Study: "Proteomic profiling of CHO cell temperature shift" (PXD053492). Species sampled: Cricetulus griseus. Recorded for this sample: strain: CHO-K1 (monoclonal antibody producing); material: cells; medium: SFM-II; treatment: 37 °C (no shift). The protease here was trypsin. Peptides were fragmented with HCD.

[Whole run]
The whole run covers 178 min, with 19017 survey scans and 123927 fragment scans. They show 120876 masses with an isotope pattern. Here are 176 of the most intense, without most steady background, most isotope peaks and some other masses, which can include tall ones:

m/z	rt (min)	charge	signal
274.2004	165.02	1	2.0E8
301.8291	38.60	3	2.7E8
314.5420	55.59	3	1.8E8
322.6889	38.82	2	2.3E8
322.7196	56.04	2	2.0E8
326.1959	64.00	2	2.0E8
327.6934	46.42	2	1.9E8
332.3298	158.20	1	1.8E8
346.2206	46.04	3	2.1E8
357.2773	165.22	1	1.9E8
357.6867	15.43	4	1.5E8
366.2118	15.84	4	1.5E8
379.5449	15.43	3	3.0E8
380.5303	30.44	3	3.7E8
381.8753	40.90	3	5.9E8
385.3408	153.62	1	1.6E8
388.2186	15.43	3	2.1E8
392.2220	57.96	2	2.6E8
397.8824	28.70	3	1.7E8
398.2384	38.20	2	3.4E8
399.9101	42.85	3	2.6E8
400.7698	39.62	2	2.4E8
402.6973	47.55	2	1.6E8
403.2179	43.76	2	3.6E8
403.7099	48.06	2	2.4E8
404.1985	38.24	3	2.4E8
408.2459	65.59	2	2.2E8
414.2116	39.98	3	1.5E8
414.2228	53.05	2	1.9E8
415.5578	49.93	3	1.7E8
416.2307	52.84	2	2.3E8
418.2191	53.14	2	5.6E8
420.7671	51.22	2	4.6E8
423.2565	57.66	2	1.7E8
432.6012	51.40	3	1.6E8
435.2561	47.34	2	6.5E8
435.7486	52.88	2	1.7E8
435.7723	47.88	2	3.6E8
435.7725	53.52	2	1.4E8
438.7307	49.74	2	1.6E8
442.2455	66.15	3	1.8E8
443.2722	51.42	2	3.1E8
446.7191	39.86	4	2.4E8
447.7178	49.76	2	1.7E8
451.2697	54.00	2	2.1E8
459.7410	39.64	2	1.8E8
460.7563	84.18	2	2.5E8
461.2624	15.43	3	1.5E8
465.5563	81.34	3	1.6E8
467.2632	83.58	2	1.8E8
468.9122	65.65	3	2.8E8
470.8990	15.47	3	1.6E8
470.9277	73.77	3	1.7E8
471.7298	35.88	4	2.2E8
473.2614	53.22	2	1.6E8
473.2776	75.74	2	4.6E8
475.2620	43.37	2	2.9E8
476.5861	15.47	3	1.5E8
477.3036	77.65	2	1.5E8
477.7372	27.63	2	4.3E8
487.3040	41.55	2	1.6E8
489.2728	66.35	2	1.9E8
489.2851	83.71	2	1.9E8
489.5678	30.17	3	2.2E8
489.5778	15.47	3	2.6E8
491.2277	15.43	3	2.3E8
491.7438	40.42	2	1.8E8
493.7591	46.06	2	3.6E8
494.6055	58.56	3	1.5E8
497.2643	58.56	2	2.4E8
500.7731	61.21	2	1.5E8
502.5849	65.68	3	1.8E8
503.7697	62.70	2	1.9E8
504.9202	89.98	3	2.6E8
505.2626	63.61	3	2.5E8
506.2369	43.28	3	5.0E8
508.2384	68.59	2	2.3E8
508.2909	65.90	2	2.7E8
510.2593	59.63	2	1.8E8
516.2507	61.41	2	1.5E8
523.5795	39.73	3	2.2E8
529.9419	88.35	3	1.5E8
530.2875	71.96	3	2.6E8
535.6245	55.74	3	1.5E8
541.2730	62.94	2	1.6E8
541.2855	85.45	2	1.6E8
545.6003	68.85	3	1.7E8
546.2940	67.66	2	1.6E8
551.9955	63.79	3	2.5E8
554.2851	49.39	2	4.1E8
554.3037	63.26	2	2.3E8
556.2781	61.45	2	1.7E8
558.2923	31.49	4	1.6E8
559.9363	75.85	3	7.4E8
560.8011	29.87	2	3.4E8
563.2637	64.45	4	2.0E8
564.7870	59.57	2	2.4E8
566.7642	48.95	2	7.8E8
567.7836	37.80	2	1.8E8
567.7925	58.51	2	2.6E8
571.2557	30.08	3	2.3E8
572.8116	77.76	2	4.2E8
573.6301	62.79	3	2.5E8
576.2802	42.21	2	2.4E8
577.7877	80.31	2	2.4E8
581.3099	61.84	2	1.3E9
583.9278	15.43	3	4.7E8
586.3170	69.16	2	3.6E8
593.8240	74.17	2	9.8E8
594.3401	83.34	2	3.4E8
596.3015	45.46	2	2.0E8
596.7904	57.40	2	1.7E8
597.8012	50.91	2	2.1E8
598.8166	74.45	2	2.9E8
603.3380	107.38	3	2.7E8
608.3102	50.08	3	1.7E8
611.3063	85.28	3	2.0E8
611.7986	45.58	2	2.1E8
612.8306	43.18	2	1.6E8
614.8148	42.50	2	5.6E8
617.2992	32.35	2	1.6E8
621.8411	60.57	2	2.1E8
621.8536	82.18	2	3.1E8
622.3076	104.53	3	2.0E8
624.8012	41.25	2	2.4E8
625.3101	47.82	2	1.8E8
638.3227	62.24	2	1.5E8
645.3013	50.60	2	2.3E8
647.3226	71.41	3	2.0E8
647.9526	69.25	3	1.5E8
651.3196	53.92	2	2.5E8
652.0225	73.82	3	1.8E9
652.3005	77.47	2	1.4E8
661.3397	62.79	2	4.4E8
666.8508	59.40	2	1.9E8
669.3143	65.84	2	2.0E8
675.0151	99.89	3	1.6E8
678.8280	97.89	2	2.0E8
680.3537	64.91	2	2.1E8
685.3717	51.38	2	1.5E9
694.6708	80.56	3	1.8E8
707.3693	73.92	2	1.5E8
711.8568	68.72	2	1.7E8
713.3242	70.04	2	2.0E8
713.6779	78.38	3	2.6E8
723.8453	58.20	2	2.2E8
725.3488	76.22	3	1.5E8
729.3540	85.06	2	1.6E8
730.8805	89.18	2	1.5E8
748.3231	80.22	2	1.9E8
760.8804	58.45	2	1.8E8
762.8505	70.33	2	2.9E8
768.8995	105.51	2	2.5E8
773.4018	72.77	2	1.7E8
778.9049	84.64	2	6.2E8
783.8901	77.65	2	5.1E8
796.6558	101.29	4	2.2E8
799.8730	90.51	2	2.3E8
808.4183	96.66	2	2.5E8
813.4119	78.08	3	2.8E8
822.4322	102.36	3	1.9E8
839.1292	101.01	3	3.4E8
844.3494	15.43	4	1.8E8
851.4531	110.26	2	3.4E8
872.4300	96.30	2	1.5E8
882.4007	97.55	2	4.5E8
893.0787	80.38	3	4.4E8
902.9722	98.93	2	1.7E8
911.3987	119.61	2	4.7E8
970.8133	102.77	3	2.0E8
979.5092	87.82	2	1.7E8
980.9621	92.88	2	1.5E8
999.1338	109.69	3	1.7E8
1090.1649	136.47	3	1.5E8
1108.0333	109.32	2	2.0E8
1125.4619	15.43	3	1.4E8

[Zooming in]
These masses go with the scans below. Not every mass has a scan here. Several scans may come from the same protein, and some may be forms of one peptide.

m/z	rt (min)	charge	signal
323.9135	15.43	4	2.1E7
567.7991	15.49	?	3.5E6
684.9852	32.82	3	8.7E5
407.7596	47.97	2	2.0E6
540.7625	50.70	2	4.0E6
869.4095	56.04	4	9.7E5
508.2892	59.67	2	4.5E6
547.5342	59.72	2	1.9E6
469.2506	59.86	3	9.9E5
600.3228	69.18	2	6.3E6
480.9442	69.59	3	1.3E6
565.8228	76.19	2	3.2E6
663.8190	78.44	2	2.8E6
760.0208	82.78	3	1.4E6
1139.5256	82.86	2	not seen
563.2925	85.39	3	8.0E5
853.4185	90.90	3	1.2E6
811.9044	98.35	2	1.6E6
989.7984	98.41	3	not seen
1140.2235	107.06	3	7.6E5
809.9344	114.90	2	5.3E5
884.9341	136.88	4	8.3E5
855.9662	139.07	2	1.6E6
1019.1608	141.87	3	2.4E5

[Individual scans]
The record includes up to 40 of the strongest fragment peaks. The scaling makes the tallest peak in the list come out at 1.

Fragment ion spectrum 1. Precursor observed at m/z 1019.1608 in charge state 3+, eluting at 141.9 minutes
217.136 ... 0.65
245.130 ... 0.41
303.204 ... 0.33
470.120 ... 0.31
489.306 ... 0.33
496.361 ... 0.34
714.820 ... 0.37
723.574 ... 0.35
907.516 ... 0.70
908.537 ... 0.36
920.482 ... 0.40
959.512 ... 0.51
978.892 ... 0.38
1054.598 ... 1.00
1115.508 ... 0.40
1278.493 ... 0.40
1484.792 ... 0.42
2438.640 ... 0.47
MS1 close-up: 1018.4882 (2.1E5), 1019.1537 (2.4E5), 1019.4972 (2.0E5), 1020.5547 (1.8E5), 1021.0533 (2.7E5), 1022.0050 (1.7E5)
Shortlist:
- MLDNFDC[+57.0215]FGDKLLDESVFSAFLSVVGK with an M+2 precursor, probability 60%
From: Condensin complex subunit 1 (Ncapd2, G3GUM5), if the peptide is right
Ions assigned: 217.136 a2, 245.130 b2, 303.204 y3, 489.306 y5, 907.516 y9, 1054.598 y10, 1484.792 y14

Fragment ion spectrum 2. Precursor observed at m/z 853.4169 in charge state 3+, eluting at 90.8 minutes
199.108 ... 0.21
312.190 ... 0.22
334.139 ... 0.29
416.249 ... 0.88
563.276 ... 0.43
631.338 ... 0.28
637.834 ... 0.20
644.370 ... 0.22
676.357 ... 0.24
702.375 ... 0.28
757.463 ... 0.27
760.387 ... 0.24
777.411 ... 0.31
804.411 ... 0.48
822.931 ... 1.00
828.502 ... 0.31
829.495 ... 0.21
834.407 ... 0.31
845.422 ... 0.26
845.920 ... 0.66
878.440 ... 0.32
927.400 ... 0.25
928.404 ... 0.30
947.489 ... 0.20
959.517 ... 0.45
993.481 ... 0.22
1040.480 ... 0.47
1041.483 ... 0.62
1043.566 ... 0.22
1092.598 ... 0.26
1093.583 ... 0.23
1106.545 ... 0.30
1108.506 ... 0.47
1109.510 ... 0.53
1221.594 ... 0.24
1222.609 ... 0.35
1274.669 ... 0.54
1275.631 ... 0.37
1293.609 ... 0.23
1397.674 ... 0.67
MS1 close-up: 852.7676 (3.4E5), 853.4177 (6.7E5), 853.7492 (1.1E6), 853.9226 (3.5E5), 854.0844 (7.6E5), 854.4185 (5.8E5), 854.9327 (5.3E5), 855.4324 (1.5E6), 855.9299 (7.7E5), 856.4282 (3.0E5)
Shortlist:
- VVSC[+57.0215]HSQELPSILDDTTLSVSDR, probability 90%
From: Condensin complex subunit 1 (Ncapd2, G3GUM5)
Ions assigned: 563.276 y5, 676.357 y6, 760.387 y7-NH3, 777.411 y7, 927.400 b8, 993.481 y9, 1040.480 b9, 1108.506 y10, 1109.510 y10 M+1, 1221.594 y11

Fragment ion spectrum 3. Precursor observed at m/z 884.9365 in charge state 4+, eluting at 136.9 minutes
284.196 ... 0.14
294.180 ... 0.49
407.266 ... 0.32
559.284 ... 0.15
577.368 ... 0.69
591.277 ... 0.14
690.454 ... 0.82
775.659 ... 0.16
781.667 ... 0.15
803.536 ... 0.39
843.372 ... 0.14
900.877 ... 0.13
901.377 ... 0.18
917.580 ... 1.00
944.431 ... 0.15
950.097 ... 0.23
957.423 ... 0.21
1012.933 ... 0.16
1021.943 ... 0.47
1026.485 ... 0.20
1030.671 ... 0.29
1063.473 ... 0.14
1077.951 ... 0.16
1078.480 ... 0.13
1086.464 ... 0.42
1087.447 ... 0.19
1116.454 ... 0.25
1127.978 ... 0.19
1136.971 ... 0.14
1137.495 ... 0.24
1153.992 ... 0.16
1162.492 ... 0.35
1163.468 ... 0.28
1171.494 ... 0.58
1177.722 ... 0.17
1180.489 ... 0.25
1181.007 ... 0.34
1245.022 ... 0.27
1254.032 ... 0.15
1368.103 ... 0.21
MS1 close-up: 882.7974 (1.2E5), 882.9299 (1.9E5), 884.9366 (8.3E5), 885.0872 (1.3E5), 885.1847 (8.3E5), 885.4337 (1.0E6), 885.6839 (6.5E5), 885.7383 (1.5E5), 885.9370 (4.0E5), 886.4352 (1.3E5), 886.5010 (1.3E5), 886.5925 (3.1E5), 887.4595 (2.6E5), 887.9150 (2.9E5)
Shortlist:
- EATGHFQESEPFSHTDLEETSFLNLLGIIFK, probability 99%
From: Condensin complex subunit 1 (Ncapd2, G3GUM5)
Ions assigned: 284.196 internal LLG, 294.180 y2, 407.266 y3, 577.368 y5, 690.454 y6, 803.536 y7, 843.372 b15++, 900.877 b16++, 901.377 b16++ M+1, 917.580 y8, 957.423 b17++, 1012.933 b18-H2O++, 1021.943 b18++, 1030.671 y9, 1077.951 b19-NH3++, 1086.464 b19++, 1116.454 b10, 1127.978 b20-H2O++, 1136.971 b20++, 1171.494 b21-H2O++, 1177.722 y10, 1180.489 b21++, 1245.022 b22-H2O++, 1254.032 b22++

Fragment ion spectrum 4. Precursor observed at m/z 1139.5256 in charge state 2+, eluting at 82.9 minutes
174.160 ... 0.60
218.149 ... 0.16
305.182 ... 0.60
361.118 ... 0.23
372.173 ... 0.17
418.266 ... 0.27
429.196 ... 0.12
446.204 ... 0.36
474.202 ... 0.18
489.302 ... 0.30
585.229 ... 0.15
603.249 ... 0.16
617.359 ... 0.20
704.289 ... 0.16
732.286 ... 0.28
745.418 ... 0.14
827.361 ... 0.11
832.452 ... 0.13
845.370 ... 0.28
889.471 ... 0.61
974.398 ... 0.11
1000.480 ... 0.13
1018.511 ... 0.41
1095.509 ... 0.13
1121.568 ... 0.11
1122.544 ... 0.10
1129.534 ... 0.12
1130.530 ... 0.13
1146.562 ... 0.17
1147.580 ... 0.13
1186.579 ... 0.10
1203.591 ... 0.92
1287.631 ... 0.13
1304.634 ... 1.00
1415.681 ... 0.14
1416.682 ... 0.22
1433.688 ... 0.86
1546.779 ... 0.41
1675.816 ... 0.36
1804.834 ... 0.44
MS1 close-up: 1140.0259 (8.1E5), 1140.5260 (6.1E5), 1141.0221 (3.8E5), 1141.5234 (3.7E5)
Shortlist:
- GMDGIEELETGQEGSQQALSAK, probability 99%
From: Condensin complex subunit 1 (Ncapd2, G3GUM5)
Ions assigned: 218.149 y2, 305.182 y3, 361.118 b4, 372.173 internal IEE, 418.266 y4, 429.196 internal GIEE, 446.204 a5, 474.202 b5, 489.302 y5, 585.229 b6-H2O, 603.249 b6, 617.359 y6, 704.289 a7, 732.286 b7, 745.418 y7, 827.361 b8-H2O, 832.452 y8, 845.370 b8, 889.471 y9, 974.398 b9, 1018.511 y10, 1129.534 y11-NH3, 1130.530 precursor-H2O++, 1146.562 y11, 1186.579 y12-NH3, 1203.591 y12, 1287.631 y13-NH3, 1304.634 y13, 1415.681 y14-H2O, 1416.682 y14-H2O M+1, 1433.688 y14, 1546.779 y15, 1675.816 y16, 1804.834 y17

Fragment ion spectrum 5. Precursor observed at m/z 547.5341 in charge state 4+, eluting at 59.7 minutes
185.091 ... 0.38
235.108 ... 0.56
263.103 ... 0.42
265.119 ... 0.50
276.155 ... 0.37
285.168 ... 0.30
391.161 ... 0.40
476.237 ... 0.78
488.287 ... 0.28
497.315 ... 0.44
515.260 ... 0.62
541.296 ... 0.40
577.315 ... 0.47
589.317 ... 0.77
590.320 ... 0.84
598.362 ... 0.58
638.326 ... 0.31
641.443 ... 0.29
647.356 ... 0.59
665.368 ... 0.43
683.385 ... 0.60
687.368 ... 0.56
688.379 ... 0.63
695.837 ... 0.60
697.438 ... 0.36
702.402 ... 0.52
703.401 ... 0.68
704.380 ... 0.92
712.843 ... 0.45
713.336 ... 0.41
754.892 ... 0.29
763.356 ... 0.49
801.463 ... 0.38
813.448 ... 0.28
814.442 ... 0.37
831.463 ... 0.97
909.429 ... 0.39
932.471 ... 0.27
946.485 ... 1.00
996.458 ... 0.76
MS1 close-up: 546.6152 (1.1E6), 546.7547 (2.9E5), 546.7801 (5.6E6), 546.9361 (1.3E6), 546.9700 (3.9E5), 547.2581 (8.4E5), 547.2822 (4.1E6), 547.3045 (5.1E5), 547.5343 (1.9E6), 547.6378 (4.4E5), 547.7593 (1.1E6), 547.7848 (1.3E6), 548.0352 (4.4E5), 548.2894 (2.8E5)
Shortlist:
- RQPLTSIDSDNDFVTPKPR with an M+1 precursor, probability 90%
From: Condensin complex subunit 1 (Ncapd2, G3GUM5)
Ions assigned: 285.168 b2, 638.326 y11++, 683.385 b6, 695.837 y12++, 697.438 y6

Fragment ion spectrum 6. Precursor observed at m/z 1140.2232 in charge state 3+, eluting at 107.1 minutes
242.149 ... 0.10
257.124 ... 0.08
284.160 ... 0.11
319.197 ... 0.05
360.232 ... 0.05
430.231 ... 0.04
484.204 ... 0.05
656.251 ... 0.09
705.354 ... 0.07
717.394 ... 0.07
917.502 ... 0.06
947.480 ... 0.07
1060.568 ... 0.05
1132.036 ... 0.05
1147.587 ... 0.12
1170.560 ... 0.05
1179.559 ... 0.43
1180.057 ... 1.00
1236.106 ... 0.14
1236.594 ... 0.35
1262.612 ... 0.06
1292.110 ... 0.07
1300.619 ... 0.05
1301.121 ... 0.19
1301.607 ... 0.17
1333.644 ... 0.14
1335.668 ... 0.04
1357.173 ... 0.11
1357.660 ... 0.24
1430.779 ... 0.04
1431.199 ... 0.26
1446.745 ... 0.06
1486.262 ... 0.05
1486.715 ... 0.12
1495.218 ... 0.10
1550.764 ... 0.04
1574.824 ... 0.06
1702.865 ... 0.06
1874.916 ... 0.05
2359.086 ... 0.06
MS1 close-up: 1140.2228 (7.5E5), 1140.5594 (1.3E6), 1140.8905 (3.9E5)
Shortlist:
- STLQQFLELPQ[+0.9840]EEGDQQIADTETVEEVKGR, probability 85%
From: Condensin complex subunit 1 (Ncapd2, G3GUM5)
Ions assigned: 242.149 internal LQ, 257.124 internal QQ, 284.160 b3-H2O, 360.232 y3, 430.231 b4, 705.354 b6, 717.394 y6, 917.502 y8, 947.480 b8, 1060.568 b9, 1147.587 y10, 1180.057 y21++, 1236.594 y22++, 1262.612 y11, 1292.110 y23-H2O++, 1301.121 y23++, 1333.644 y12, 1357.660 y24++, 1431.199 y25++, 1446.745 y13, 1486.715 y26-NH3++, 1495.218 y26++, 1550.764 y27-NH3++, 1574.824 y14, 1702.865 y15, 1874.916 y17, 2359.086 y21

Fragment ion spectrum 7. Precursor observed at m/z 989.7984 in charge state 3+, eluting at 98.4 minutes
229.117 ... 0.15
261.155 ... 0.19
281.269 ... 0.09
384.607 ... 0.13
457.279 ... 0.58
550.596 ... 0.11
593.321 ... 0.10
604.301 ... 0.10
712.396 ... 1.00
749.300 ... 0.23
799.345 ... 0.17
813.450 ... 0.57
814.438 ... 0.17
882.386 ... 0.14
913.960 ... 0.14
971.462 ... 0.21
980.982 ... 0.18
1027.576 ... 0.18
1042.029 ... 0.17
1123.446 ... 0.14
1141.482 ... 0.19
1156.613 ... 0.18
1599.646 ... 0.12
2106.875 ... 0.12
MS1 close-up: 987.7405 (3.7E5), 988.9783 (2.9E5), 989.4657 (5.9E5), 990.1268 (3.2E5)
Shortlist:
- VEFDEEFSGTPVEGTGEETLTPSAPVNK with an M+1 precursor, probability 90%
From: DNA topoisomerase 2 (Top2b, A0A098KXG8)
Ions assigned: 229.117 b2, 261.155 y2, 457.279 y4, 712.396 y7, 749.300 b6, 813.450 y8, 1027.576 y10, 1123.446 b10-H2O, 1141.482 b10, 1156.613 y11

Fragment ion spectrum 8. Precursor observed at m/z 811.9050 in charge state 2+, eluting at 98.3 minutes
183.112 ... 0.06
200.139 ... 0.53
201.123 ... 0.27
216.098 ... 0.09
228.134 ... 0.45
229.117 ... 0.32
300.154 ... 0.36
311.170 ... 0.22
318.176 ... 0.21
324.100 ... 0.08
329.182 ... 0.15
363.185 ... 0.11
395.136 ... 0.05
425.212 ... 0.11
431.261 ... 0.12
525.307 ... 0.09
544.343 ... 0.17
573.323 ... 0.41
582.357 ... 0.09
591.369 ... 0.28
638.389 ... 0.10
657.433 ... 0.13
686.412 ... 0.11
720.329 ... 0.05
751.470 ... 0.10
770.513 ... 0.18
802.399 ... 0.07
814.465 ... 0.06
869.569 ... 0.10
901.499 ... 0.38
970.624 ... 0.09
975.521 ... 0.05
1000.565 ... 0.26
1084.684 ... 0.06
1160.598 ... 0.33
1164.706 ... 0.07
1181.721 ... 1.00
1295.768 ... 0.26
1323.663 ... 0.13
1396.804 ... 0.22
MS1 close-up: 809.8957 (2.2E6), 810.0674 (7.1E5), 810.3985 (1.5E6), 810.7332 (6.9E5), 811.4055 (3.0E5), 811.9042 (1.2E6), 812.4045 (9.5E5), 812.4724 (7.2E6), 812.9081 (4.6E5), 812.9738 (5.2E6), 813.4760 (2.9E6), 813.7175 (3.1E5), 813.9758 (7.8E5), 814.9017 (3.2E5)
Shortlist:
- DLAYC[+57.0215]VSQLPLTDK, probability 99%
From: Condensin complex subunit 1 (Ncapd2, G3GUM5)
Ions assigned: 201.123 a2, 229.117 b2, 300.154 b3, 363.185 y3, 395.136 internal AYC[+57.0215], 573.323 y5, 686.412 y6, 814.465 y7, 901.499 y8, 1000.565 y9, 1160.598 y10, 1323.663 y11
Likely co-fragmented peptide: NLTNPNTVIILIGNK [z=2] - 228.134 b2, 318.176 y3, 329.182 b3, 431.261 y4, 544.343 y5, 657.433 y6, 770.513 y7, 970.624 y9, 1181.721 y11, 1295.768 y12, 1396.804 y13

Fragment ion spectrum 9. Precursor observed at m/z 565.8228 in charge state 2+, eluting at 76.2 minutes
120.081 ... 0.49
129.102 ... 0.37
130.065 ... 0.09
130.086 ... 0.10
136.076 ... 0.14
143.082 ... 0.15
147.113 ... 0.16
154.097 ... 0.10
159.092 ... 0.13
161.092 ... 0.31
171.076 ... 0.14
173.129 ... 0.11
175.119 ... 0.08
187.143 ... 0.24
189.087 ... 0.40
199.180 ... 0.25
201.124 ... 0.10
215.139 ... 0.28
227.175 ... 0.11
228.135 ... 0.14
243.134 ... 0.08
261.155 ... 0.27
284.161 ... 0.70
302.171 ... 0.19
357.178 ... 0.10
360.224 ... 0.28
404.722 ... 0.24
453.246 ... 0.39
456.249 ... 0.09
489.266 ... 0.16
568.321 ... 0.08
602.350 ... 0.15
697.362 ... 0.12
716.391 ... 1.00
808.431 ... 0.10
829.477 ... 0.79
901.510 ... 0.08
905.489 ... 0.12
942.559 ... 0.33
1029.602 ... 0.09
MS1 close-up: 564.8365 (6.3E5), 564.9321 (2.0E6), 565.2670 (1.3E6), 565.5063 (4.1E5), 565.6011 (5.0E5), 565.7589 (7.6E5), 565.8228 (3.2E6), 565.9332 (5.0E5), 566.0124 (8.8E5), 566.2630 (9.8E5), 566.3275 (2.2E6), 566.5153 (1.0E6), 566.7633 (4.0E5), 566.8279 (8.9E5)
Shortlist:
- TSLINLEVGGK, probability 99%
From: Condensin complex subunit 1 (Ncapd2, G3GUM5)
Ions assigned: 129.102 y1-H2O, 130.086 y1-NH3, 147.113 y1, 161.092 a2, 171.076 b2-H2O, 173.129 internal SL-CO, 189.087 b2, 199.180 internal LI-CO, 201.124 internal SL, 215.139 internal LE-CO, 227.175 internal LI, 228.135 internal IN, 243.134 internal LE, 261.155 y3, 284.161 b3-H2O, 302.171 b3, 357.178 internal NLE, 360.224 y4, 489.266 y5, 602.350 y6, 716.391 y7, 829.477 y8, 942.559 y9

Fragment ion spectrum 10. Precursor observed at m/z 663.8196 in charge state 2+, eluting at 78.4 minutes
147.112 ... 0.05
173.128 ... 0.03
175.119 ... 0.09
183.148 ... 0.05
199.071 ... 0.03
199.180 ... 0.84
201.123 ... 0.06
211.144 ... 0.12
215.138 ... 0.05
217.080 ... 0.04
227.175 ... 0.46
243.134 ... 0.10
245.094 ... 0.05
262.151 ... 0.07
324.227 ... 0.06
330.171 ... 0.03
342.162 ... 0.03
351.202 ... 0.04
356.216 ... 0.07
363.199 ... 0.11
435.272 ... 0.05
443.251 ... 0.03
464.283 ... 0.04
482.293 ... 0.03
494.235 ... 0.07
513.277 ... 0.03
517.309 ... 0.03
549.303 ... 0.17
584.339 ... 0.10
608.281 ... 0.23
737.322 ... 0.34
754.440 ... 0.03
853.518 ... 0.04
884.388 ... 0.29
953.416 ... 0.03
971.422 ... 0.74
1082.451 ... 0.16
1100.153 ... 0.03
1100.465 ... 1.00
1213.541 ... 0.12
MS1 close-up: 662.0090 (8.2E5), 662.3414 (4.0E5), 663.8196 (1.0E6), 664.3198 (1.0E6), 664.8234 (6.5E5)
Shortlist:
- LLESFENMTSR, probability 99%
From: Condensin complex subunit 1 (Ncapd2, G3GUM5)
Ions assigned: 175.119 y1, 199.071 internal ES-H2O, 199.180 a2, 215.138 internal LE-CO, 217.080 internal ES, 227.175 b2, 243.134 internal LE, 262.151 y2, 356.216 b3, 363.199 y3, 443.251 b4, 494.235 y4, 608.281 y5, 737.322 y6, 884.388 y7, 953.416 y8-H2O, 971.422 y8, 1082.451 y9-H2O, 1100.465 y9, 1213.541 y10

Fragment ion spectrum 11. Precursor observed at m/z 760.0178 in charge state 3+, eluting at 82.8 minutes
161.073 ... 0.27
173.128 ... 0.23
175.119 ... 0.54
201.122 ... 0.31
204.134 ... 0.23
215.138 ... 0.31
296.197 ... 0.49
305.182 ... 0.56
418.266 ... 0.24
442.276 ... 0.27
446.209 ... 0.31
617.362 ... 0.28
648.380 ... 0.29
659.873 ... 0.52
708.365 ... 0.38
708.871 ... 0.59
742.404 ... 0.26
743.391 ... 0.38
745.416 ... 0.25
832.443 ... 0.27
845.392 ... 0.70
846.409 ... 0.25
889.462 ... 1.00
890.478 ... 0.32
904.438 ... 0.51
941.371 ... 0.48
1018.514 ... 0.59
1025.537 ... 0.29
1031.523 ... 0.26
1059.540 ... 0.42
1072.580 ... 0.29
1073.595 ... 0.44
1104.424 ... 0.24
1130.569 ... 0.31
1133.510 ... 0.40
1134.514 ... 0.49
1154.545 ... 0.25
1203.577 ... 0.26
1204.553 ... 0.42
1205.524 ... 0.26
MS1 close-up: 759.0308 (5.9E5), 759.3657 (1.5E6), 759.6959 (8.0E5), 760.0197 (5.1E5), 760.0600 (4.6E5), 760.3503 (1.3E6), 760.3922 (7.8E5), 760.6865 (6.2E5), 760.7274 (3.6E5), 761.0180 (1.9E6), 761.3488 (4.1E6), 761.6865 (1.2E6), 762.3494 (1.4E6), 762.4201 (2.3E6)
The same neutral mass as scan 4, at another charge and at about the same time. Recurring here: that scan's y3, y4, y6, y7, y8, y9, y10 and y12.
Shortlist:
- GMDGIEELETGQEGSQQALSAK, probability 90%
From: Condensin complex subunit 1 (Ncapd2, G3GUM5)
Ions assigned: 161.073 a2, 201.122 y2-NH3, 305.182 y3, 418.266 y4, 617.362 y6, 745.416 y7, 832.443 y8, 889.462 y9, 1018.514 y10, 1203.577 y12

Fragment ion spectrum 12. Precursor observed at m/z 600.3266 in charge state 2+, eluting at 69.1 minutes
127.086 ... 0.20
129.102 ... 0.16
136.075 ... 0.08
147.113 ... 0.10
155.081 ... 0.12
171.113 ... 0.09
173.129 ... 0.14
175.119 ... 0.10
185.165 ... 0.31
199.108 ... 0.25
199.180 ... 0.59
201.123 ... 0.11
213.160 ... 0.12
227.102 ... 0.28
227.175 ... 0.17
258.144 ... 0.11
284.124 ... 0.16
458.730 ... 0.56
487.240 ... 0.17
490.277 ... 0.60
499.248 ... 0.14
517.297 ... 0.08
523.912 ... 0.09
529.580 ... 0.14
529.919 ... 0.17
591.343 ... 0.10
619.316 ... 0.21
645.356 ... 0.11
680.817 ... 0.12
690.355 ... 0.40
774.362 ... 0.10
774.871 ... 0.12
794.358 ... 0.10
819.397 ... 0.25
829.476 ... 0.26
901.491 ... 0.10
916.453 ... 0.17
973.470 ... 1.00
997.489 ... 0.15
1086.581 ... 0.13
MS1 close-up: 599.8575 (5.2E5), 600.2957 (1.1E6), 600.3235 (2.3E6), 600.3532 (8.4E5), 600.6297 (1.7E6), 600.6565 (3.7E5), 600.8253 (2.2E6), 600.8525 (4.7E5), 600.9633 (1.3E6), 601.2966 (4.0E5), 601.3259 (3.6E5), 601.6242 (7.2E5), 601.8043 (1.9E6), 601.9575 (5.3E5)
Shortlist:
- ILGPEAEPAFR, probability 90%
From: Glutathione peroxidase (Gpx8, A0A9J7JGT2)
Ions assigned: 127.086 internal GP-CO, 155.081 internal GP, 171.113 internal LG, 175.119 y1, 199.108 internal PE-CO, 199.180 a2, 227.102 internal PE, 227.175 b2, 284.124 internal GPE, 458.730 y8++, 487.240 y9++, 490.277 y4, 619.316 y5, 690.355 y6, 819.397 y7, 916.453 y8, 973.470 y9

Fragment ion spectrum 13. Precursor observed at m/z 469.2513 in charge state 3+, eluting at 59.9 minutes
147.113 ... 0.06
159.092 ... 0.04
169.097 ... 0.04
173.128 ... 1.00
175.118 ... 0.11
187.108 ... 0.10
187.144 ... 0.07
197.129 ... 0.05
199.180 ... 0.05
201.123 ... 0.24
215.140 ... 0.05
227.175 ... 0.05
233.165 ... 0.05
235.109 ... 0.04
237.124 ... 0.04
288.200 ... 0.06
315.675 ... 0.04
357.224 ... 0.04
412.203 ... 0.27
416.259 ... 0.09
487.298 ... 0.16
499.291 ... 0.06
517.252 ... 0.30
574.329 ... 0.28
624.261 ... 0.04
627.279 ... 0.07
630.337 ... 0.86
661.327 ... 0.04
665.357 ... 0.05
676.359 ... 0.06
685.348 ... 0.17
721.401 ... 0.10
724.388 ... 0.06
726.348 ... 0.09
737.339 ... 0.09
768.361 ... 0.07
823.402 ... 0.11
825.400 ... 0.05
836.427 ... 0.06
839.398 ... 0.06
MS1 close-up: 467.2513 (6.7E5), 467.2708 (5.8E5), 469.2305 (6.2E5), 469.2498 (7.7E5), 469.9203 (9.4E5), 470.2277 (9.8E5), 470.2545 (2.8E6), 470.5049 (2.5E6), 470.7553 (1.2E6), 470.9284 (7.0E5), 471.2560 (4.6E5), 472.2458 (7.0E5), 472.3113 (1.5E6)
Shortlist:
- KSPSVADFSAQIR, probability 99%
From: Cullin associated and neddylation dissociated 2 (putative) (A0A8C2N4H6)
Ions assigned: 175.118 y1, 288.200 y2, 416.259 y3, 487.298 y4, 499.291 b5, 574.329 y5, 685.348 b7, 721.401 y6, 836.427 y7

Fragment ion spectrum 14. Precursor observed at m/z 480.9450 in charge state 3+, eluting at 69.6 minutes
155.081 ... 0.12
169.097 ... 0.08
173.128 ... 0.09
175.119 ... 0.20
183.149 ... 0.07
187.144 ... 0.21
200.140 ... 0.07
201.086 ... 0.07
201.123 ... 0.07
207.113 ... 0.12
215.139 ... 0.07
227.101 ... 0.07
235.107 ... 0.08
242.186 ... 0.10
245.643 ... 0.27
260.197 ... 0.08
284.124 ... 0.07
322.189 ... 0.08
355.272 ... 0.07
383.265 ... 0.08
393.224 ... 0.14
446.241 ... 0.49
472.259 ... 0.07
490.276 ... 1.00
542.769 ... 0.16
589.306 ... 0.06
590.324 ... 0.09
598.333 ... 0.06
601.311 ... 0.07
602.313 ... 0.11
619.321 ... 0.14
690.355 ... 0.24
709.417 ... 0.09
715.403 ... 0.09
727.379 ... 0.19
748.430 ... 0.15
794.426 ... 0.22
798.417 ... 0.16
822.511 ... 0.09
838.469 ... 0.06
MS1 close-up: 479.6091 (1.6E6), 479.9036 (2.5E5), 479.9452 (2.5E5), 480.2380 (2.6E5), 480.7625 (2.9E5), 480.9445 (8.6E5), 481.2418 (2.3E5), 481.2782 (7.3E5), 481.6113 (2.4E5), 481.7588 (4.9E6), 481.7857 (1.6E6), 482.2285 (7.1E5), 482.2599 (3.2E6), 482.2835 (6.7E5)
Relative to scan 12, this peptide measures about 241.17 Da heavier. Shared peaks include that scan's y1, y4, y5 and y6.
Shortlist:
- IKILGPEAEPAFR, probability 99%
From: Glutathione peroxidase (Gpx8, A0A9J7JGT2)
Ions assigned: 155.081 internal GP, 169.097 internal PA, 175.119 y1, 201.086 internal EA, 227.101 internal PE, 242.186 b2, 245.643 y4++, 284.124 internal GPE, 322.189 y2, 355.272 b3, 393.224 y3, 490.276 y4, 601.311 y5-H2O, 619.321 y5, 690.355 y6, 822.511 b8

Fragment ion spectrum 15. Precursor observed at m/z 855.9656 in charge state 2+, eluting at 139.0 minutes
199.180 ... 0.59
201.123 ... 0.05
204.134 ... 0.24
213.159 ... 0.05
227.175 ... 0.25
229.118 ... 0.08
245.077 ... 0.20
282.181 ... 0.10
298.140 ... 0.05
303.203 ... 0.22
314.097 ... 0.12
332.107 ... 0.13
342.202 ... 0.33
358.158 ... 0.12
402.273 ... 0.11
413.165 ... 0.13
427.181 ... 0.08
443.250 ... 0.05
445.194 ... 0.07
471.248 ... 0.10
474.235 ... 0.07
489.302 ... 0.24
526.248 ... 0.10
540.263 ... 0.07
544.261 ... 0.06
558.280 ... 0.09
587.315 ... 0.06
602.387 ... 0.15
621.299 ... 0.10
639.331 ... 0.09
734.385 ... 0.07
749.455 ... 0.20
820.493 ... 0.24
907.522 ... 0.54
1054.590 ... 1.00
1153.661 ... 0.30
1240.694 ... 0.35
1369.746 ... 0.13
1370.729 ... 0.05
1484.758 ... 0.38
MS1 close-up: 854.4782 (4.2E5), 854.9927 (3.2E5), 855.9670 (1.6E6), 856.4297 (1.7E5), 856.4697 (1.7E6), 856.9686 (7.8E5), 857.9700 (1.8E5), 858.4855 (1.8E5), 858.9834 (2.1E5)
Shortlist:
- LLDESVFSAFLSVVGK, probability 99%
From: Condensin complex subunit 1 (Ncapd2, G3GUM5)
Ions assigned: 199.180 a2, 201.123 internal LS, 204.134 y2, 227.175 b2, 229.118 internal LD, 245.077 internal DE, 303.203 y3, 314.097 internal DES-H2O, 332.107 internal DES, 342.202 b3, 358.158 internal LDE, 402.273 y4, 443.250 a4, 445.194 internal LDES, 471.248 b4, 489.302 y5, 540.263 b5-H2O, 558.280 b5, 602.387 y6, 639.331 b6-H2O, 749.455 y7, 820.493 y8, 907.522 y9, 1054.590 y10, 1153.661 y11, 1240.694 y12, 1369.746 y13, 1484.758 y14

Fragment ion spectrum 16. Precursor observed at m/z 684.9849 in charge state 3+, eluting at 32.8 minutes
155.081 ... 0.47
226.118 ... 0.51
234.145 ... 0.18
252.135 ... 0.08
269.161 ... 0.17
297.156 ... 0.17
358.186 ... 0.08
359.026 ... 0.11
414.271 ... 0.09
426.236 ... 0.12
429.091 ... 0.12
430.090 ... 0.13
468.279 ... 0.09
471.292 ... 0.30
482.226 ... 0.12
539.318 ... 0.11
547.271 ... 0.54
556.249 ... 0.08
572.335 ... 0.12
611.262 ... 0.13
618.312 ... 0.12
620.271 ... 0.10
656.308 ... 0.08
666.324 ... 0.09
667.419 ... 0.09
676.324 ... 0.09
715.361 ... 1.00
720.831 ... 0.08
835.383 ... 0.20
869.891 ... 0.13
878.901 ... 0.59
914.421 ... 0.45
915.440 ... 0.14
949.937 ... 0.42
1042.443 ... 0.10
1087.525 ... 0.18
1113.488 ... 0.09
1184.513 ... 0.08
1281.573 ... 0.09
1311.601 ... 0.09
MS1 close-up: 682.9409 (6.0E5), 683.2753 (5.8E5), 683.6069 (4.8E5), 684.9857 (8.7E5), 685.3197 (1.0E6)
Shortlist:
- GPAASTQESHGDTVPAPTDSK, probability 99%
From: Condensin complex subunit 1 (Ncapd2, G3GUM5)
Ions assigned: 155.081 b2, 226.118 b3, 234.145 y2, 269.161 a4, 297.156 b4, 358.186 y7++, 482.226 internal PAPTD, 547.271 y5, 611.262 b13-H2O++, 618.312 y6, 620.271 b13++, 656.308 y13++, 715.361 y7, 720.831 y14++, 835.383 y16++, 869.891 y17-H2O++, 878.901 y17++, 914.421 y18++, 949.937 y19++, 1087.525 y11, 1311.601 y13

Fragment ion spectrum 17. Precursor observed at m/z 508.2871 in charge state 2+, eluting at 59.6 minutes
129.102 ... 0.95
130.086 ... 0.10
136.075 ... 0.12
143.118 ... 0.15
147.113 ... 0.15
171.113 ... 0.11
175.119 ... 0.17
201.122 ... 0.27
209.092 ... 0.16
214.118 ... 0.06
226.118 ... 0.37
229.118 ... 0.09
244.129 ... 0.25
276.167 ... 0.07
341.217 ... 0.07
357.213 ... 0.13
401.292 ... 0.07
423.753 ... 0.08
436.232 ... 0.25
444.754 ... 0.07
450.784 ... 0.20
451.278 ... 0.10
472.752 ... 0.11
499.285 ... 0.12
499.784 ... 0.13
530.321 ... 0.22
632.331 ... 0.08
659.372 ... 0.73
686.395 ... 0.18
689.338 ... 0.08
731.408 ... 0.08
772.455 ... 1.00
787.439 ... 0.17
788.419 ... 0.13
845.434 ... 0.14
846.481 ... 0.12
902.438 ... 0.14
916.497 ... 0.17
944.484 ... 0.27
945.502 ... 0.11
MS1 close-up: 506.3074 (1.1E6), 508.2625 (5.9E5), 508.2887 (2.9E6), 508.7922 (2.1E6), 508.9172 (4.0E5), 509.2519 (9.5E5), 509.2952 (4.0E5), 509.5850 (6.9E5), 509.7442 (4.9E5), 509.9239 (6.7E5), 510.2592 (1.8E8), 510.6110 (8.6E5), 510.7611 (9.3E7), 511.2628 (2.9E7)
Shortlist: not identified

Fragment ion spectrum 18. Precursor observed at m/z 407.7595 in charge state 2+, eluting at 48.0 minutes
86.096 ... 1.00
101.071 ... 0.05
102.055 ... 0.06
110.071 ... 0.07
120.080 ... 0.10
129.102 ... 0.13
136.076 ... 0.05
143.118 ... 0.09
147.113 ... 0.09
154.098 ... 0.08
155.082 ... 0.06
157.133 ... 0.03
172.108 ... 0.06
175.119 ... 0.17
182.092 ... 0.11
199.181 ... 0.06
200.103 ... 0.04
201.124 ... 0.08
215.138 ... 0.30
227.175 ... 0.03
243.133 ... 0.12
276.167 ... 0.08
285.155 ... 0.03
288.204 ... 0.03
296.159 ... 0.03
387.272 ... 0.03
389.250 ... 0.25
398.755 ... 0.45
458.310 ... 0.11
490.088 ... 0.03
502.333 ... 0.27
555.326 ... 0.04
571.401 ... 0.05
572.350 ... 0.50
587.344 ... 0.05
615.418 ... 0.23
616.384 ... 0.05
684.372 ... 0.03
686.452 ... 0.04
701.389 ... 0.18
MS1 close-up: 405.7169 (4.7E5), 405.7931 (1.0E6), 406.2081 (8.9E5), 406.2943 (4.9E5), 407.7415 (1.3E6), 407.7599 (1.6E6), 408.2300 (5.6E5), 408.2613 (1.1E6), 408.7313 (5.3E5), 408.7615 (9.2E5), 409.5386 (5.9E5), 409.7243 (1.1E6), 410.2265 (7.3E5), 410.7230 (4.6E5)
Shortlist:
- QAIILTR, probability 99%
From: Condensin complex subunit 1 (Ncapd2, G3GUM5)
Ions assigned: 86.096 Imm-L/I, 101.071 a1, 172.108 a2, 175.119 y1, 182.092 b2-H2O, 199.181 internal II-CO, 200.103 b2, 215.138 internal LT, 227.175 internal II, 276.167 y2, 296.159 b3-NH3, 389.250 y3, 398.755 precursor-H2O++, 502.333 y4, 615.418 y5, 686.452 y6

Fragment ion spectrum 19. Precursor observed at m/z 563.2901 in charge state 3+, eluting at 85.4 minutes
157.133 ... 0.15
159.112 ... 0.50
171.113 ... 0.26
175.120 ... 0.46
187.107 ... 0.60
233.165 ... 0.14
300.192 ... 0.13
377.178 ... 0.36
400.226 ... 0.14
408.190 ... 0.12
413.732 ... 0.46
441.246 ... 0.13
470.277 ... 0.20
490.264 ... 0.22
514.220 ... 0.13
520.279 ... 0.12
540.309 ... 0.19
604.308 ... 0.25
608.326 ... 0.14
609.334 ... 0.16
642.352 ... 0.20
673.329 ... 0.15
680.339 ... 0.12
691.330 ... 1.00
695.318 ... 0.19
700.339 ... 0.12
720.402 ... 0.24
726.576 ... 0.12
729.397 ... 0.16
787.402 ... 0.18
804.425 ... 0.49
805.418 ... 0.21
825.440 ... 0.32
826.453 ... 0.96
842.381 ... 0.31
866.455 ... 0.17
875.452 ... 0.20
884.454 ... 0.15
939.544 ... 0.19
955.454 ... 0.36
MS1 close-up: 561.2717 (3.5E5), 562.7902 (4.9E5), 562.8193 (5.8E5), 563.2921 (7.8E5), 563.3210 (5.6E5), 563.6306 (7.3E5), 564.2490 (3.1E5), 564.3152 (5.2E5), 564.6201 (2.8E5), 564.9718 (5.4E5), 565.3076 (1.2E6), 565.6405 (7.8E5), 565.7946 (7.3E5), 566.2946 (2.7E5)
Shortlist:
- LAQQVC[+57.0215]LAISNISDR, probability 90%
From: Condensin complex subunit 1 (Ncapd2, G3GUM5)
Ions assigned: 157.133 a2, 175.120 y1, 377.178 y3, 441.246 b4, 490.264 y4, 540.309 b5, 604.308 y5, 673.329 y6-H2O, 691.330 y6, 700.339 b6, 787.402 y7-NH3, 804.425 y7, 866.455 b8-H2O, 875.452 y8, 884.454 b8

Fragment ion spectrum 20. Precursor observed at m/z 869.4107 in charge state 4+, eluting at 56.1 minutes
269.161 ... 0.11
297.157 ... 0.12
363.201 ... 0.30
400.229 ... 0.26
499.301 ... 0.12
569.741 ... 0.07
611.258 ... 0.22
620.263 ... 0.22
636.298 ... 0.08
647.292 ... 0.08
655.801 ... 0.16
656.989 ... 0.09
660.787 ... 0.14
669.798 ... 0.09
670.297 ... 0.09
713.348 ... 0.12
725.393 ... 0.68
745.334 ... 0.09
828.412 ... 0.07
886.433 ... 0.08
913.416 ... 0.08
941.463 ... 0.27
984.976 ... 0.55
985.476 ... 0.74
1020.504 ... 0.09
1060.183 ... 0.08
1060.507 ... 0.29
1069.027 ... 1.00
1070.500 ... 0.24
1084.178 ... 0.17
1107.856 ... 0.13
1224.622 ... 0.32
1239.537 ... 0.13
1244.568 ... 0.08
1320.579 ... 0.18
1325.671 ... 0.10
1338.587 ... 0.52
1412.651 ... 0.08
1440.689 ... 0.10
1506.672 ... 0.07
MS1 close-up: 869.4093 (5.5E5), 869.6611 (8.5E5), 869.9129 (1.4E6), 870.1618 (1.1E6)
Compared with scan 16, this peptide measures about 1421.68 Da heavier. Recurring here: that scan's b4 and b13++. Moved by the same mass, divided by the ion's charge: that scan's y7++ to 1069.027 (y20++ here).
Shortlist:
- GPAASTQESHGDTVPAPTDSKDTPSVSEPEVPQR, probability 90%
From: Condensin complex subunit 1 (Ncapd2, G3GUM5)
Ions assigned: 269.161 a4, 297.157 b4, 363.201 y6++, 400.229 y3, 499.301 y4, 569.741 b12++, 611.258 b13-H2O++, 620.263 b13++, 656.989 y18+++, 660.787 b14-H2O++, 669.798 b14++, 670.297 b14++ M+1, 725.393 y6, 745.334 b16-NH3++, 828.412 y15++, 941.463 y8, 984.976 y18++, 985.476 y18++ M+1, 1020.504 y19++, 1060.183 y30+++, 1060.507 y20-NH3++, 1069.027 y20++, 1224.622 y11, 1239.537 b13, 1320.579 b14-H2O, 1325.671 y12, 1338.587 b14, 1440.689 y13, 1506.672 b16

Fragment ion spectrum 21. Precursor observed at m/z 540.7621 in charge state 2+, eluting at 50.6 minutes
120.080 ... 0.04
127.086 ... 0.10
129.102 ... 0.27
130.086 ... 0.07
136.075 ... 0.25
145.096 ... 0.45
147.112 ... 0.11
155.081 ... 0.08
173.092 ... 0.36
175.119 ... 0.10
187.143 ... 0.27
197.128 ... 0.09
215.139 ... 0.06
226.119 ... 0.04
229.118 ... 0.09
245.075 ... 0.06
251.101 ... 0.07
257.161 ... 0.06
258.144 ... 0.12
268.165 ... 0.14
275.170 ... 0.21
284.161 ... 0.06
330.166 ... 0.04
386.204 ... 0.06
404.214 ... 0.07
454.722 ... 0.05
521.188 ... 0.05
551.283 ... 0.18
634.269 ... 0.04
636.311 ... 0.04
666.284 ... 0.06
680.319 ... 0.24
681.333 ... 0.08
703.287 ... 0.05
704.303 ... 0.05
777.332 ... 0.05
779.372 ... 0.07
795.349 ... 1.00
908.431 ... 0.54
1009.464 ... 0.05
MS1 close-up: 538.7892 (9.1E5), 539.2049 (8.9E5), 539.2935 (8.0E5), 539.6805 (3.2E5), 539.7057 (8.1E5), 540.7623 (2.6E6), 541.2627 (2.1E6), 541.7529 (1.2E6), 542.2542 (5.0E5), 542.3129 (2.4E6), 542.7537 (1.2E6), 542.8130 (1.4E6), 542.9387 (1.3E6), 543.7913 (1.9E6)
Shortlist:
- ATIDEFEQK, probability 99%
From: Condensin complex subunit 1 (Ncapd2, G3GUM5)
Ions assigned: 120.080 Imm-F, 129.102 y1-H2O, 130.086 y1-NH3, 145.096 a2, 147.112 y1, 155.081 b2-H2O, 173.092 b2, 187.143 internal TI-CO, 197.128 internal TI-H2O, 215.139 internal TI, 229.118 internal ID, 245.075 internal DE, 257.161 y2-H2O, 258.144 y2-NH3, 268.165 b3-H2O, 275.170 y2, 330.166 internal TID, 386.204 y3-H2O, 404.214 y3, 454.722 y7++, 521.188 internal DEFE, 551.283 y4, 680.319 y5, 777.332 y6-H2O, 795.349 y6, 908.431 y7

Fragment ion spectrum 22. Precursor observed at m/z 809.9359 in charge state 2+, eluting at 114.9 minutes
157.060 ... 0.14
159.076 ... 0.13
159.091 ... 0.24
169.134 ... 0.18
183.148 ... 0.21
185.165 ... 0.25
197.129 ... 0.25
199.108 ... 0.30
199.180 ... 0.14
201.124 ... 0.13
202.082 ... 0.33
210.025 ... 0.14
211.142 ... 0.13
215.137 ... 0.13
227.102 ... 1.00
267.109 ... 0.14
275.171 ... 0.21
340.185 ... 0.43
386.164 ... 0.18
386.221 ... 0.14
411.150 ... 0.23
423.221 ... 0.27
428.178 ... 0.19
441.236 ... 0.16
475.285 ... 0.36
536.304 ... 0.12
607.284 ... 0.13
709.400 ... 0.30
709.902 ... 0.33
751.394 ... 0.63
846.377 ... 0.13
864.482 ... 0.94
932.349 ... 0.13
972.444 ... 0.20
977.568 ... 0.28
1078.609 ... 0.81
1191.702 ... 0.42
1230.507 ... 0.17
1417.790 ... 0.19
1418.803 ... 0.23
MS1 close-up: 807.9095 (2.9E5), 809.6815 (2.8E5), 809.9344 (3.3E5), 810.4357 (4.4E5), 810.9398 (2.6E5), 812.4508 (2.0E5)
Shortlist:
- SNPELTILFESIQK, probability 99%
From: Cullin associated and neddylation dissociated 2 (putative) (A0A8C2N4H6)
Ions assigned: 197.129 internal LT-H2O, 199.108 internal PE-CO, 201.124 internal SI, 202.082 b2, 215.137 internal LT, 227.102 internal PE, 275.171 y2, 340.185 internal PEL, 411.150 b4-NH3, 428.178 b4, 441.236 internal PELT, 475.285 y4, 709.400 y12++, 709.902 y12++ M+1, 751.394 y6, 864.482 y7, 977.568 y8, 1078.609 y9, 1191.702 y10, 1417.790 y12, 1418.803 y12 M+1

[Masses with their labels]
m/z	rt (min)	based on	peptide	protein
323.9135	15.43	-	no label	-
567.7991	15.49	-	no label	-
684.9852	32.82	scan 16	GPAASTQESHGDTVPAPTDSK	Ncapd2
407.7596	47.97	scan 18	QAIILTR	Ncapd2
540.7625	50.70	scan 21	ATIDEFEQK	Ncapd2
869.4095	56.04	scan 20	GPAASTQESHGDTVPAPTDSKDTPSVSEPEVPQR	Ncapd2
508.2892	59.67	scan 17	no label	-
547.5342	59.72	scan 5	RQPLTSIDSDNDFVTPKPR with an M+1 precursor	Ncapd2
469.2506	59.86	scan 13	KSPSVADFSAQIR	Cullin associated and neddylation dissociated 2 (putative) (A0A8C2N4H6)
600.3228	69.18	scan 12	ILGPEAEPAFR	Gpx8
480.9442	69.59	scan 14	IKILGPEAEPAFR	Gpx8
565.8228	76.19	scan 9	TSLINLEVGGK	Ncapd2
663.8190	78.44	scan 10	LLESFENMTSR	Ncapd2
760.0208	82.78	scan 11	GMDGIEELETGQEGSQQALSAK	Ncapd2
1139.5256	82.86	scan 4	GMDGIEELETGQEGSQQALSAK	Ncapd2
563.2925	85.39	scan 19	LAQQVC[+57.0215]LAISNISDR	Ncapd2
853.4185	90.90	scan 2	VVSC[+57.0215]HSQELPSILDDTTLSVSDR	Ncapd2
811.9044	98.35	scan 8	DLAYC[+57.0215]VSQLPLTDK	Ncapd2
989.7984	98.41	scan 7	VEFDEEFSGTPVEGTGEETLTPSAPVNK with an M+1 precursor	Top2b
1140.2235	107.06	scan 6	STLQQFLELPQ[+0.9840]EEGDQQIADTETVEEVKGR	Ncapd2
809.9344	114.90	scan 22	SNPELTILFESIQK	Cullin associated and neddylation dissociated 2 (putative) (A0A8C2N4H6)
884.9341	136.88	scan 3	EATGHFQESEPFSHTDLEETSFLNLLGIIFK	Ncapd2
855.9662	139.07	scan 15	LLDESVFSAFLSVVGK	Ncapd2
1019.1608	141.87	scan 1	MLDNFDC[+57.0215]FGDKLLDESVFSAFLSVVGK with an M+2 precursor (uncertain)	Ncapd2, if the peptide is right

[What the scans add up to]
- Scans 2, 3, 4, 5, 6, 8, 9, 10, 11, 15, 16, 18, 19, 20 and 21: 14 peptides of Condensin complex subunit 1 (Ncapd2, G3GUM5). These scans cover residues 88-110, 127-148, 489-518, 530-601, 802-816, 1215-1228, 1244-1259, 1270-1278, 1286-1307 and 1315-1333 of its 1391 residues. Scan 1 may belong here too.
- Scans 12 and 14: 2 peptides of Glutathione peroxidase (Gpx8, A0A9J7JGT2). These scans cover residues 141-153 of its 210 residues.
- Scans 13 and 22: 2 peptides of Cullin associated and neddylation dissociated 2 (putative) (A0A8C2N4H6). These scans cover residues 1196-1222 of its 1236 residues.